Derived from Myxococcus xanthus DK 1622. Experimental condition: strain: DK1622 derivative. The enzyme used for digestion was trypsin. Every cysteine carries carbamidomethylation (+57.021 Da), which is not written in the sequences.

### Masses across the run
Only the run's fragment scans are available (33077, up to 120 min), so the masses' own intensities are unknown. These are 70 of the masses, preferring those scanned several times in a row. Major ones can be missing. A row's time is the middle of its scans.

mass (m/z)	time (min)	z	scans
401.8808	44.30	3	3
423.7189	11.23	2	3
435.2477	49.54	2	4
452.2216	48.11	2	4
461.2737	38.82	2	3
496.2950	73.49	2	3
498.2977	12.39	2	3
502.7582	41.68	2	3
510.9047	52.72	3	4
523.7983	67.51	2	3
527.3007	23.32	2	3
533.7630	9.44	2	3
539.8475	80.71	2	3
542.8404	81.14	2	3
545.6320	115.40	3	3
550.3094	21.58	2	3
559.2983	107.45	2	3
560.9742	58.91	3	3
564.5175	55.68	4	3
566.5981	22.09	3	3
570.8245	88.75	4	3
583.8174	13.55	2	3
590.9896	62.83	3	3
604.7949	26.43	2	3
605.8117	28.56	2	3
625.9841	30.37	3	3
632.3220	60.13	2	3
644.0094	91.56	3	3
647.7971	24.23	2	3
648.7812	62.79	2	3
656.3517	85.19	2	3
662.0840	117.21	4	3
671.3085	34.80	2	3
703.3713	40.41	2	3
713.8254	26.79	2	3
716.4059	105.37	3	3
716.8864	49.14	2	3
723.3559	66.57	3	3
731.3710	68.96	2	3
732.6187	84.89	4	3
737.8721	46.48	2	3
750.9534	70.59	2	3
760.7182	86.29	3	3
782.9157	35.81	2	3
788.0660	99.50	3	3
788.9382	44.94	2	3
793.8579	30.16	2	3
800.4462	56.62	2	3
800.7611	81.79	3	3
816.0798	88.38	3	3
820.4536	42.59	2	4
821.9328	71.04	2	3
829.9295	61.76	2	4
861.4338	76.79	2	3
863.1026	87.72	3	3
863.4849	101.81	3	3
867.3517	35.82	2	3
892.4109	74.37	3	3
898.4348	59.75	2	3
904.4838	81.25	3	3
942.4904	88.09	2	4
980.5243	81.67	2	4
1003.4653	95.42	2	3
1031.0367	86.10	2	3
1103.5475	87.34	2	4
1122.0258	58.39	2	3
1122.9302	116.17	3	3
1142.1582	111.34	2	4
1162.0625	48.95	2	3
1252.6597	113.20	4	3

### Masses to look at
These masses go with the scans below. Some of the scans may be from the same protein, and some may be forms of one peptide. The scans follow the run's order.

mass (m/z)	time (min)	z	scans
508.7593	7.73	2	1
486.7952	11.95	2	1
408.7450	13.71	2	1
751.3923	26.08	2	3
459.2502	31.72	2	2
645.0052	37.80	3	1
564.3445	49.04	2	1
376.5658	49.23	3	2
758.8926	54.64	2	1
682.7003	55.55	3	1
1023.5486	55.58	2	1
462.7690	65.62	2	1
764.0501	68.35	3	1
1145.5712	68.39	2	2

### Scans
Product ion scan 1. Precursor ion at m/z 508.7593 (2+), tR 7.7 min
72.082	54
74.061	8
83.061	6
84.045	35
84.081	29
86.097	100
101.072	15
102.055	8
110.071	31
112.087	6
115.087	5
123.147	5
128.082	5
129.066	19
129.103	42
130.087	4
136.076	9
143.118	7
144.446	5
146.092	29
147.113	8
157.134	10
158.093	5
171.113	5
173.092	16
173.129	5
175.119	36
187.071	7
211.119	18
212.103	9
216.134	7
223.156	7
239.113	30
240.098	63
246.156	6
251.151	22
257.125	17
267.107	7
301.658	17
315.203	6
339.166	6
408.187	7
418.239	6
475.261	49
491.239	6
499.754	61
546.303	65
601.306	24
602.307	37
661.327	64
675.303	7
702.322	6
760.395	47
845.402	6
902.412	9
Ranked matches: {"QQVDAGATAR": 0.99}
From: Dioxygenase (MXAN_4050, Q1D545)
Peak labels: 546.303 [y6+], 661.327 [y7+], 240.098 [b2-NH3+], 499.754 [p-H2O++], 72.082 [imm V], 475.261 [y5+], 760.395 [y8+], 175.119 [y1+], 84.045 [imm Q-NH3], 239.113 [b2-H2O+], 129.066 [int. AG], 257.125 [b2+], 173.092 [int. AT], 101.072 [a1+], 74.061 [imm T], 187.071 [int. DA], 112.087 [imm R-NH3], 418.239 [y4+], 339.166 [b3-NH3+], 246.156 [y2+], 158.093 [y1-NH3+]

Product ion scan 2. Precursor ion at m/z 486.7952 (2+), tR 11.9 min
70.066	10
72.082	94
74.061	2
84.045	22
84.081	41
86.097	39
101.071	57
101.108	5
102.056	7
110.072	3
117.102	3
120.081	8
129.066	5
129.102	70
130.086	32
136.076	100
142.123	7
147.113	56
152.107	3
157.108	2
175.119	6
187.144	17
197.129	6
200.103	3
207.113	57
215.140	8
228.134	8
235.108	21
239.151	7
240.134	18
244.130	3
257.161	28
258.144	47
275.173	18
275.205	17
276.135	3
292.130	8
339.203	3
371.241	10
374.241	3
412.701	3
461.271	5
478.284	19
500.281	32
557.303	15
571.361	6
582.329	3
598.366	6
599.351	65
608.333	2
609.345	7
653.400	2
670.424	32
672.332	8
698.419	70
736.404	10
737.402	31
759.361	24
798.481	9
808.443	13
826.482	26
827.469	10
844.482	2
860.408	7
Ranked matches: {"RITEVVQK": 0.99}
From: Ribosome-recycling factor (frr, Q1D1I2)
Peak labels: 72.082 [imm V], 129.102 [y1-H2O+], 698.419 [b6+], 599.351 [b5+], 101.071 [imm Q], 147.113 [y1+], 258.144 [y2-NH3+], 84.081 [imm K-NH3], 86.097 [imm L/I], 670.424 [a6+], 130.086 [y1-NH3+], 500.281 [b4+], 257.161 [y2-H2O+], 826.482 [b7+], 84.045 [imm E-H2O], 478.284 [p-NH3++], 275.173 [y2+], 187.144 [int. IT-CO], 371.241 [b3+], 798.481 [y7-H2O+], 215.140 [int. IT], 228.134 [int. VQ], 102.056 [imm E], 571.361 [a5+], 197.129 [int. IT-H2O], 101.108 [imm K], 582.329 [b5-NH3+], 374.241 [y3+], 74.061 [imm T]

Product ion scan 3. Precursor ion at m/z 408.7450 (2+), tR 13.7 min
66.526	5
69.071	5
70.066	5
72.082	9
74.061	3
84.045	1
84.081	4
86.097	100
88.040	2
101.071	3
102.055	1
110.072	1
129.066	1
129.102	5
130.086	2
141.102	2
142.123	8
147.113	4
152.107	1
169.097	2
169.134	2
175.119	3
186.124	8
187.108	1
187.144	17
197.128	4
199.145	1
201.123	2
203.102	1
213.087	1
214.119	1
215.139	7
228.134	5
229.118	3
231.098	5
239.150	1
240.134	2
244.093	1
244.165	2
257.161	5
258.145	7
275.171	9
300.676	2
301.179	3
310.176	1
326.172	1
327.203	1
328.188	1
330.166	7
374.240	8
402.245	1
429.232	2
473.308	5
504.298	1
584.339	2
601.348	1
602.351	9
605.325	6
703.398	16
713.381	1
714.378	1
Against scan 2, the neutral mass is about 156.10 Da lighter. The peaks in common include that scan's y1+, y2+ and y3+. Moved by the same mass: scan 2's b3+ to 215.139 (b2+ here).
Ranked matches: {"ITEVVQK": 0.99}
From: Ribosome-recycling factor (frr, Q1D1I2)
Peak labels: 86.097 [imm L/I], 187.144 [a2+], 703.398 [y6+], 275.171 [y2+], 72.082 [imm V], 602.351 [y5+], 374.240 [y3+], 258.145 [y2-NH3+], 215.139 [b2+], 330.166 [int. TEV], 231.098 [int. TE], 257.161 [y2-H2O+], 228.134 [int. VQ], 473.308 [y4+], 129.102 [y1-H2O+], 147.113 [y1+], 84.081 [imm K-NH3], 197.128 [b2-H2O+], 229.118 [int. EV], 101.071 [imm Q], 74.061 [imm T], 201.123 [int. EV-CO], 584.339 [y5-H2O+], 429.232 [int. TEVV], 130.086 [y1-NH3+], 327.203 [int. VVQ], 326.172 [b3-H2O+], 328.188 [int. EVV], 203.102 [int. TE-CO], 199.145 [int. VV], 102.055 [imm E], 84.045 [imm E-H2O], 310.176 [int. EVV-H2O], 213.087 [int. TE-H2O]

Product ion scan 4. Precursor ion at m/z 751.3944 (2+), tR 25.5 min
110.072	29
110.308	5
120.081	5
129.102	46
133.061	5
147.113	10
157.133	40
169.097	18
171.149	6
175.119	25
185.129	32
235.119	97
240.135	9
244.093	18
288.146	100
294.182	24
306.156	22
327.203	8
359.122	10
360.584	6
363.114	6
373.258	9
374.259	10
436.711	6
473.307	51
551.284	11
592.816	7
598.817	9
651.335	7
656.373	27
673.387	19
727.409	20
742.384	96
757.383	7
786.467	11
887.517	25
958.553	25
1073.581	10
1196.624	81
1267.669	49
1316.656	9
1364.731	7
Ranked matches: {"HPAPAATEAPPSLSR": 0.90}
From: Dioxygenase (MXAN_4050, Q1D545)
Peak labels: 288.146 [b3-H2O+], 235.119 [b2+], 742.384 [p-H2O++], 1196.624 [y12+], 1267.669 [y13+], 110.072 [imm H], 656.373 [y6+], 175.119 [y1+], 306.156 [b3+], 727.409 [y7+], 169.097 [int. PA], 240.135 [int. APA], 598.817 [y12++]
Another precursor seems to contribute: ALDQDATLAEPTKK (2+, m/z 750.90): 147.113 [y1+], 185.129 [b2+], 473.307 [y4+], 673.387 [y6+], 786.467 [y7+], 887.517 [y8+], 958.553 [y9+], 1073.581 [y10+]

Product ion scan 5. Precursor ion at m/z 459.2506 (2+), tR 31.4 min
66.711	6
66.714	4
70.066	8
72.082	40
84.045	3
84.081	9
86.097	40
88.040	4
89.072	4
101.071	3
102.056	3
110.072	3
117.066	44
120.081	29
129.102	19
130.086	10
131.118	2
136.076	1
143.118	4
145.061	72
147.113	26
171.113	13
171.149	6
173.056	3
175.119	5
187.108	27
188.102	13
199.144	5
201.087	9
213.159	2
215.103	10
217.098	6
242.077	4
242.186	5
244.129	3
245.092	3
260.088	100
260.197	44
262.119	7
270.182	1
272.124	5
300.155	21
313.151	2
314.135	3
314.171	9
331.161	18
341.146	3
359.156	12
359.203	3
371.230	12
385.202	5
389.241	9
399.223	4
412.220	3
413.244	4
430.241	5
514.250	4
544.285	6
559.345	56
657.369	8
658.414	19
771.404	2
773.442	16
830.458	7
Ranked matches: {"SGDVVAELK": 0.99}
From: Ribosome-recycling factor (frr, Q1D1I2)
Peak labels: 260.088 [b3+], 145.061 [b2+], 559.345 [y5+], 260.197 [y2+], 117.066 [a2+], 72.082 [imm V], 86.097 [imm L/I], 187.108 [int. DV-CO], 147.113 [y1+], 300.155 [int. VAE], 658.414 [y6+], 129.102 [y1-H2O+], 331.161 [a4+], 773.442 [y7+], 171.113 [int. VA], 359.156 [b4+], 371.230 [y3-H2O+], 215.103 [int. DV], 130.086 [y1-NH3+], 314.171 [int. DVV], 389.241 [y3+], 201.087 [int. AE], 84.081 [imm K-NH3], 830.458 [y8+], 171.149 [int. VV-CO], 199.144 [int. VV], 272.124 [int. GDV], 242.186 [y2-H2O+], 242.077 [b3-H2O+], 88.040 [imm D], 143.118 [int. VA-CO], 399.223 [int. VVAE], 173.056 [int. GD], 102.056 [imm E], 84.045 [imm E-H2O], 341.146 [b4-H2O+], 270.182 [int. VVA]

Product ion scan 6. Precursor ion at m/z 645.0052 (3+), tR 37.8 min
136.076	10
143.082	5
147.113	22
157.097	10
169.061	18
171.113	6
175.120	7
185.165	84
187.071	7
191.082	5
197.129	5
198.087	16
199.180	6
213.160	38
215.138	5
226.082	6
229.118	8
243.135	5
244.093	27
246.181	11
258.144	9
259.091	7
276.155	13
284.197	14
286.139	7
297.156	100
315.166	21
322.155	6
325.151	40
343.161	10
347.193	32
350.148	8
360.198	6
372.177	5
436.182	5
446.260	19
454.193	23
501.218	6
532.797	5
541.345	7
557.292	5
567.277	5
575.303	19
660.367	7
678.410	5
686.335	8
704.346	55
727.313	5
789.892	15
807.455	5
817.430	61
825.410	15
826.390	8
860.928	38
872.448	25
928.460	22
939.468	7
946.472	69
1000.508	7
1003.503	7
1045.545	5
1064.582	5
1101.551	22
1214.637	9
Ranked matches: {"LVAAGSGYITQPDREEVK": 0.99}
From: Suppressor of fused-like domain-containing protein (MXAN_0315, Q1DFH8)
Peak labels: 185.165 [a2+], 213.160 [b2+], 860.928 [y16++], 872.448 [y7+], 147.113 [y1+], 1101.551 [y9+], 789.892 [y14++], 825.410 [y15++], 284.197 [b3+], 246.181 [y2+], 136.076 [imm Y], 1214.637 [y10+], 660.367 [y5+], 1000.508 [y8+]
Another precursor seems to contribute: EGGVEIEEVAEK (2+, m/z 644.82): 187.071 [b2+], 244.093 [b3+], 276.155 [y2+], 343.161 [b4+], 347.193 [y3+], 446.260 [y4+], 575.303 [y5+], 704.346 [y6+], 817.430 [y7+], 946.472 [y8+], 1045.545 [y9+]

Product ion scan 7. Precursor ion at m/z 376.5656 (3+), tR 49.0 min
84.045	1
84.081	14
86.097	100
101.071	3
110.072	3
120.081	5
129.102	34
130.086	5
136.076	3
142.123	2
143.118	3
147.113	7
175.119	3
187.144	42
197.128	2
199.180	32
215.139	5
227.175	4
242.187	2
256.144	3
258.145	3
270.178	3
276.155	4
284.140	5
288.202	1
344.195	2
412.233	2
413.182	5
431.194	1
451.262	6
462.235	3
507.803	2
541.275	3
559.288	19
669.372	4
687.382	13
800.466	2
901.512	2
Ranked matches: {"LITIKPWEK": 0.99}
From: Ribosome-recycling factor (frr, Q1D1I2)
Peak labels: 86.097 [imm L/I], 187.144 [int. IT-CO], 129.102 [y1-H2O+], 199.180 [a2+], 559.288 [y4+], 84.081 [imm K-NH3], 687.382 [y5+], 147.113 [y1+], 451.262 [y7++], 215.139 [int. IT], 130.086 [y1-NH3+], 284.140 [int. PW], 413.182 [int. PWE], 227.175 [b2+], 669.372 [y5-H2O+], 276.155 [y2+], 462.235 [y3+], 541.275 [y4-H2O+], 258.145 [y2-H2O+], 256.144 [int. PW-CO], 344.195 [y5++], 800.466 [y6+], 197.128 [int. IT-H2O], 507.803 [y8++], 901.512 [y7+], 242.187 [int. IK], 412.233 [int. KPW], 84.045 [imm E-H2O]

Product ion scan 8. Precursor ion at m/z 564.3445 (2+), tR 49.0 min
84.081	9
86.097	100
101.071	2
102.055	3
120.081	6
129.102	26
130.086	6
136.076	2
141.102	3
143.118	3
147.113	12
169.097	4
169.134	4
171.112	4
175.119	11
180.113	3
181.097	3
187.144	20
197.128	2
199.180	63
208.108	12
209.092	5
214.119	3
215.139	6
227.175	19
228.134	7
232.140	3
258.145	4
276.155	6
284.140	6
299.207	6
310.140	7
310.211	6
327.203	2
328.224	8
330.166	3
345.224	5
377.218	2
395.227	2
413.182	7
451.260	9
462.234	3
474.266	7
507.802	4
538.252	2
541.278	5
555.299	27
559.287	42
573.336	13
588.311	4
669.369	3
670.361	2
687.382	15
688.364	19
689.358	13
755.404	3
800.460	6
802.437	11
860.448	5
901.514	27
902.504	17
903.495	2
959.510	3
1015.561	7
Same neutral mass as scan 7, at another charge and at about the same time. Shared peaks include that scan's y2+, y3+, y4+, y5+, y6+, y7+, y7++ and y8++.
Ranked matches: {"LITIKPWEK": 0.99}
From: Ribosome-recycling factor (frr, Q1D1I2)
Peak labels: 86.097 [imm L/I], 199.180 [a2+], 559.287 [y4+], 901.514 [y7+], 129.102 [y1-H2O+], 187.144 [int. IT-CO], 227.175 [b2+], 687.382 [y5+], 147.113 [y1+], 451.260 [y7++], 84.081 [imm K-NH3], 328.224 [b3+], 413.182 [int. PWE], 215.139 [int. IT], 284.140 [int. PW], 800.460 [y6+], 310.211 [b3-H2O+], 130.086 [y1-NH3+], 276.155 [y2+], 541.278 [y4-H2O+], 258.145 [y2-H2O+], 507.802 [y8++], 462.234 [y3+], 669.369 [y5-H2O+], 102.055 [imm E], 197.128 [int. IT-H2O], 670.361 [y5-NH3+]

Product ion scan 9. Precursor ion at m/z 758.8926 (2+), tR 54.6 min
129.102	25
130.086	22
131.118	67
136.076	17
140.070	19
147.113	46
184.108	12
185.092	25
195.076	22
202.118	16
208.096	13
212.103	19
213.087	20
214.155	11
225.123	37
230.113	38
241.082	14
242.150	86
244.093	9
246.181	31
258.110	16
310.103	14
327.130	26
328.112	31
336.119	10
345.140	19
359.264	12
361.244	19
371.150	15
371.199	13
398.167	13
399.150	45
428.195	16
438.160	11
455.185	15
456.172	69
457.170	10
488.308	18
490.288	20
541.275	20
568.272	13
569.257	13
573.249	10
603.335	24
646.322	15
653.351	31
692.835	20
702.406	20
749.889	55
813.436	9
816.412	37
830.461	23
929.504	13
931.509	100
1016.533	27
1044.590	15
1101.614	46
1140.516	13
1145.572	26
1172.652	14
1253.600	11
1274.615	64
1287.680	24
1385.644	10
Ranked matches: {"QTDAGITQVDEIVK": 0.90}
From: Ribosome-recycling factor (frr, Q1D1I2)
Peak labels: 931.509 [y8+], 242.150 [int. AGI], 456.172 [b5-NH3+], 749.889 [p-H2O++], 1101.614 [y10+], 147.113 [y1+], 399.150 [b4-NH3+], 230.113 [b2+], 328.112 [b3-NH3+], 246.181 [y2+], 327.130 [b3-H2O+], 129.102 [y1-H2O+], 603.335 [y5+], 1287.680 [y12+], 830.461 [y7+], 130.086 [y1-NH3+], 702.406 [y6+], 213.087 [b2-NH3+], 345.140 [b3+], 212.103 [b2-H2O+], 488.308 [y4+], 202.118 [a2+], 1044.590 [y9+], 455.185 [b5-H2O+], 1172.652 [y11+], 1140.516 [b11-H2O+], 569.257 [b6-NH3+], 568.272 [b6-H2O+], 398.167 [b4-H2O+], 359.264 [y3+], 1253.600 [b12-H2O+], 244.093 [int. DAG], 813.436 [y7-NH3+]

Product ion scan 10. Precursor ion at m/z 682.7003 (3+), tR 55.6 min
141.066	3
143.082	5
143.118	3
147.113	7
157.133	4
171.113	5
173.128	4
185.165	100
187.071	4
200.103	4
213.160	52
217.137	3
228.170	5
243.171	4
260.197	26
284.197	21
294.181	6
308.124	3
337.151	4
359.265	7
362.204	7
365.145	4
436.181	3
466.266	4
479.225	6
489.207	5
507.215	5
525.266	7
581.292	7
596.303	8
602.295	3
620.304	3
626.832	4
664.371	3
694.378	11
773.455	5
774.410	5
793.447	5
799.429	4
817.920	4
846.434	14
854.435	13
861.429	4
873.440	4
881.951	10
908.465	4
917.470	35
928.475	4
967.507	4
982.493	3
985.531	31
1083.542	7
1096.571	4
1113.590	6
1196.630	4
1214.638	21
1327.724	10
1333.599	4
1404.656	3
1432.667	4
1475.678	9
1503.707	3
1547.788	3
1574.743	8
Relative to scan 6, the neutral mass is about 113.09 Da heavier. Recurring here: that scan's b2+ and b3+. Moved by the same mass: that scan's y1+ to 260.197 (y2+ here), y2+ to 359.265 (y3+ here), y5+ to 773.455 (y6+ here), y7+ to 985.531 (y8+ here), y8+ to 1113.590 (y9+ here).
Ranked matches: {"LVAAGSGYITQPDREEVKL": 0.99}
From: Suppressor of fused-like domain-containing protein (MXAN_0315, Q1DFH8)
Peak labels: 185.165 [a2+], 213.160 [b2+], 917.470 [y17++], 985.531 [y8+], 260.197 [y2+], 284.197 [b3+], 1214.638 [y10+], 846.434 [y15++], 881.951 [y16++], 1327.724 [y11+], 359.265 [y3+], 1113.590 [y9+], 228.170 [int. VK], 773.455 [y6+], 171.113 [int. VA], 143.082 [int. AA], 774.410 [y13++], 365.145 [int. GSGY], 817.920 [y14++], 908.465 [y17-H2O++], 200.103 [int. AAG], 243.171 [y2-NH3+], 1096.571 [y9-NH3+], 1196.630 [y10-H2O+], 873.440 [y16-NH3++], 664.371 [y11++], 308.124 [int. SGY], 143.118 [int. VA-CO]

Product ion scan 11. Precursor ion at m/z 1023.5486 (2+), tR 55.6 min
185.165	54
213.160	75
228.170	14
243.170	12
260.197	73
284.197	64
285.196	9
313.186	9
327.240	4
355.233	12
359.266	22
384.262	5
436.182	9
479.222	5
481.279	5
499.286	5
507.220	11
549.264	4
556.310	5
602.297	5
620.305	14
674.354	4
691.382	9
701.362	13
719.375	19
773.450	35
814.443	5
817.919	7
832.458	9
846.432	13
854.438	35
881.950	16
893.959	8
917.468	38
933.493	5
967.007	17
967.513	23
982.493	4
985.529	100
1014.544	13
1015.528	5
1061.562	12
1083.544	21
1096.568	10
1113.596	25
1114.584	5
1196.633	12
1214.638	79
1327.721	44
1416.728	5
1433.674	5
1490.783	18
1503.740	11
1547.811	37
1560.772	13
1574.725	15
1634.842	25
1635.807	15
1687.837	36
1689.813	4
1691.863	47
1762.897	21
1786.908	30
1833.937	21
Same neutral mass as scan 10, at another charge and at about the same time. Recurring here: that scan's y8+, y9+, y10+, y11+, y14++, y15++, y16++ and y17++.
Ranked matches: {"LVAAGSGYITQPDREEVKL": 0.99}
From: Suppressor of fused-like domain-containing protein (MXAN_0315, Q1DFH8)
Peak labels: 985.529 [y8+], 1214.638 [y10+], 213.160 [b2+], 260.197 [y2+], 284.197 [b3+], 185.165 [a2+], 1691.863 [y15+], 1327.721 [y11+], 917.468 [y17++], 1547.811 [y13+], 1687.837 [b16+], 773.450 [y6+], 1786.908 [b17+], 1634.842 [y14+], 1113.596 [y9+], 967.513 [y8-H2O+], 359.266 [y3+], 1762.897 [y16+], 1833.937 [y17+], 719.375 [b8+], 1490.783 [y12+], 967.007 [y18++], 881.950 [y16++], 228.170 [int. VK], 701.362 [b8-H2O+], 1014.544 [p-H2O++], 846.432 [y15++], 355.233 [b4+], 1061.562 [b11+], 243.170 [y2-NH3+], 1196.633 [y10-H2O+], 1096.568 [y9-NH3+], 832.458 [b9+], 691.382 [a8+], 893.959 [b17++], 817.919 [y14++], 814.443 [b9-H2O+], 556.310 [b7+], 499.286 [b6+], 933.493 [b10+], 481.279 [b6-H2O+], 327.240 [a4+]

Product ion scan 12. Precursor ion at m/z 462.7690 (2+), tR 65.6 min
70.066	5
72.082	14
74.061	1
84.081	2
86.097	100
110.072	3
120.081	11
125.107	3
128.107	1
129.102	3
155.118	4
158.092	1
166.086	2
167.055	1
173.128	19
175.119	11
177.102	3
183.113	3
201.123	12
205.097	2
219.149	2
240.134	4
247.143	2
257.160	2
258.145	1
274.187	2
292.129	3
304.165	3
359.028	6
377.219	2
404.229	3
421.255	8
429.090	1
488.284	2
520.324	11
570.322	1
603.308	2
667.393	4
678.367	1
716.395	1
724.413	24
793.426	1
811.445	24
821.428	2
Ranked matches: {"LSGFVFVR": 0.99}
From: Suppressor of fused-like domain-containing protein (MXAN_0315, Q1DFH8)
Peak labels: 86.097 [imm L/I], 724.413 [y6+], 811.445 [y7+], 173.128 [a2+], 72.082 [imm V], 201.123 [b2+], 520.324 [y4+], 175.119 [y1+], 120.081 [imm F], 421.255 [y3+], 240.134 [b3-H2O+], 667.393 [y5+], 177.102 [int. GF-CO], 183.113 [b2-H2O+], 292.129 [int. SGF], 404.229 [y3-NH3+], 304.165 [int. GFV], 219.149 [int. FV-CO], 247.143 [int. FV], 257.160 [y2-NH3+], 205.097 [int. GF], 274.187 [y2+], 158.092 [y1-NH3+], 258.145 [b3+]

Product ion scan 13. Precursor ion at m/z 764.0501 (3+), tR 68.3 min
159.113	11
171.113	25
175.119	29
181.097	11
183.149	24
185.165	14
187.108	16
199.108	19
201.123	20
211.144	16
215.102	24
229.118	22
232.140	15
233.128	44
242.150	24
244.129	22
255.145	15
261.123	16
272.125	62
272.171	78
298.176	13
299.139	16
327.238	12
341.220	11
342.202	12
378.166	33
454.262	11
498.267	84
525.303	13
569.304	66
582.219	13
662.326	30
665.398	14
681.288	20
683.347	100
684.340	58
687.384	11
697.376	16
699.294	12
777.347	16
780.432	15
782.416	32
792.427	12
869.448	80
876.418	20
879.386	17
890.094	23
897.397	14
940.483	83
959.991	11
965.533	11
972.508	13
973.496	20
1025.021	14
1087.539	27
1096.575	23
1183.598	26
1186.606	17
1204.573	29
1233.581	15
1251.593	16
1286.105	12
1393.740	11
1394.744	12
Ranked matches: {"VDYYGTPTPLSGVASVNAPEPR": 0.99}
From: Ribosome-recycling factor (frr, Q1D1I2)
Peak labels: 683.347 [y6+], 498.267 [y4+], 940.483 [y9+], 869.448 [y8+], 272.171 [y2+], 569.304 [y5+], 378.166 [b3+], 782.416 [y7+], 175.119 [y1+], 1183.598 [y12+], 171.113 [int. VA], 215.102 [b2+], 183.149 [int. PL-CO], 1096.575 [y11+], 244.129 [int. SGV], 201.123 [int. LS], 681.288 [b6-H2O+], 199.108 [int. TP], 879.386 [b8-H2O+], 211.144 [int. PL], 1251.593 [b12+], 697.376 [y14++], 187.108 [a2+], 1233.581 [b12-H2O+], 255.145 [y2-NH3+], 897.397 [b8+], 298.176 [int. PLS], 525.303 [int. PLSGVA], 699.294 [b6+], 1394.744 [y14+ iso1], 181.097 [int. TP-H2O], 1393.740 [y14+]

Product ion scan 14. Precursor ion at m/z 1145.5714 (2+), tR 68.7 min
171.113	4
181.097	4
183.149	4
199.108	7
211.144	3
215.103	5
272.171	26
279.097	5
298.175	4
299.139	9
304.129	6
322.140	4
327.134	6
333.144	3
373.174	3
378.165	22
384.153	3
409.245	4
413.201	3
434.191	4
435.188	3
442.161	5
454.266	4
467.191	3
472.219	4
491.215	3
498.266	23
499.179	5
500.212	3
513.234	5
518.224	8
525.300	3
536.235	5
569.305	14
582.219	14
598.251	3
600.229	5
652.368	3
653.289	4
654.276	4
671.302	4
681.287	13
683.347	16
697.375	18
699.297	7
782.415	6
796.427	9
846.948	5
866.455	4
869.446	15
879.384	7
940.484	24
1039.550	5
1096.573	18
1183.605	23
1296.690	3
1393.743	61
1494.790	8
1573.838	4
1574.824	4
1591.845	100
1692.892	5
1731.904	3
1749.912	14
Same neutral mass as scan 13, at another charge and at about the same time. The peaks in common include scan 13's y6+, y7+, y8+, y9+, y11+, y12+, y14+ and y14++.
Ranked matches: {"VDYYGTPTPLSGVASVNAPEPR": 0.99}
From: Ribosome-recycling factor (frr, Q1D1I2)
Peak labels: 1591.845 [y16+], 1393.743 [y14+], 272.171 [y2+], 940.484 [y9+], 1183.605 [y12+], 498.266 [y4+], 378.165 [b3+], 1096.573 [y11+], 697.375 [y14++], 683.347 [y6+], 869.446 [y8+], 1749.912 [y18+], 569.305 [y5+], 681.287 [b6-H2O+], 796.427 [y16++], 299.139 [int. YY-CO], 1494.790 [y15+], 199.108 [int. TP], 879.384 [b8-H2O+], 699.297 [b6+], 782.415 [y7+], 304.129 [int. YGT-H2O], 327.134 [int. YY], 1039.550 [y10+], 499.179 [int. DYYG], 1692.892 [y17+], 279.097 [int. DY], 215.103 [b2+], 442.161 [int. DYY], 846.948 [y17++], 1574.824 [y16-NH3+], 1573.838 [y16-H2O+], 671.302 [a6+], 183.149 [int. PL-CO], 454.266 [int. PLSGV], 409.245 [int. PTPL], 866.455 [y18-H2O++], 322.140 [int. YGT], 298.175 [int. PLS], 171.113 [int. VA], 181.097 [int. TP-H2O], 211.144 [int. PL], 598.251 [b5+], 1296.690 [y13+], 384.153 [int. YYG], 1731.904 [y18-H2O+], 525.300 [int. PLSGVA]

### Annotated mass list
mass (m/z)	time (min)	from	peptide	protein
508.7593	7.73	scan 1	QQVDAGATAR	Dioxygenase (Q1D545)
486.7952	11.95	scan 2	RITEVVQK	frr
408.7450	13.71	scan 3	ITEVVQK	frr
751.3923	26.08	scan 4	HPAPAATEAPPSLSR	Dioxygenase (Q1D545)
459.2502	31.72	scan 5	SGDVVAELK	frr
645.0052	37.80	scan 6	LVAAGSGYITQPDREEVK	Suppressor of fused-like domain-containing protein (Q1DFH8)
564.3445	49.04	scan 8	LITIKPWEK	frr
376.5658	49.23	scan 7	LITIKPWEK	frr
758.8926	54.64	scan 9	QTDAGITQVDEIVK	frr
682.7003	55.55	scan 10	LVAAGSGYITQPDREEVKL	Suppressor of fused-like domain-containing protein (Q1DFH8)
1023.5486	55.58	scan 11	LVAAGSGYITQPDREEVKL	Suppressor of fused-like domain-containing protein (Q1DFH8)
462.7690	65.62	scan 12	LSGFVFVR	Suppressor of fused-like domain-containing protein (Q1DFH8)
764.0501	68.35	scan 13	VDYYGTPTPLSGVASVNAPEPR	frr
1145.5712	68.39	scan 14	VDYYGTPTPLSGVASVNAPEPR	frr

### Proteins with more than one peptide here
- Scans 1 and 4: 2 peptides of Dioxygenase (MXAN_4050, Q1D545). These scans cover residues 35-49 and 147-156 of its 738 residues.
- Scans 2, 3, 5, 7, 8, 9, 13 and 14: 6 peptides of Ribosome-recycling factor (frr, Q1D1I2). These scans cover residues 2-10, 42-72 and 155-176 of its 185 residues.
- Scans 6, 10, 11 and 12: 3 peptides of Suppressor of fused-like domain-containing protein (MXAN_0315, Q1DFH8). These scans cover residues 160-167 and 210-228 of its 228 residues.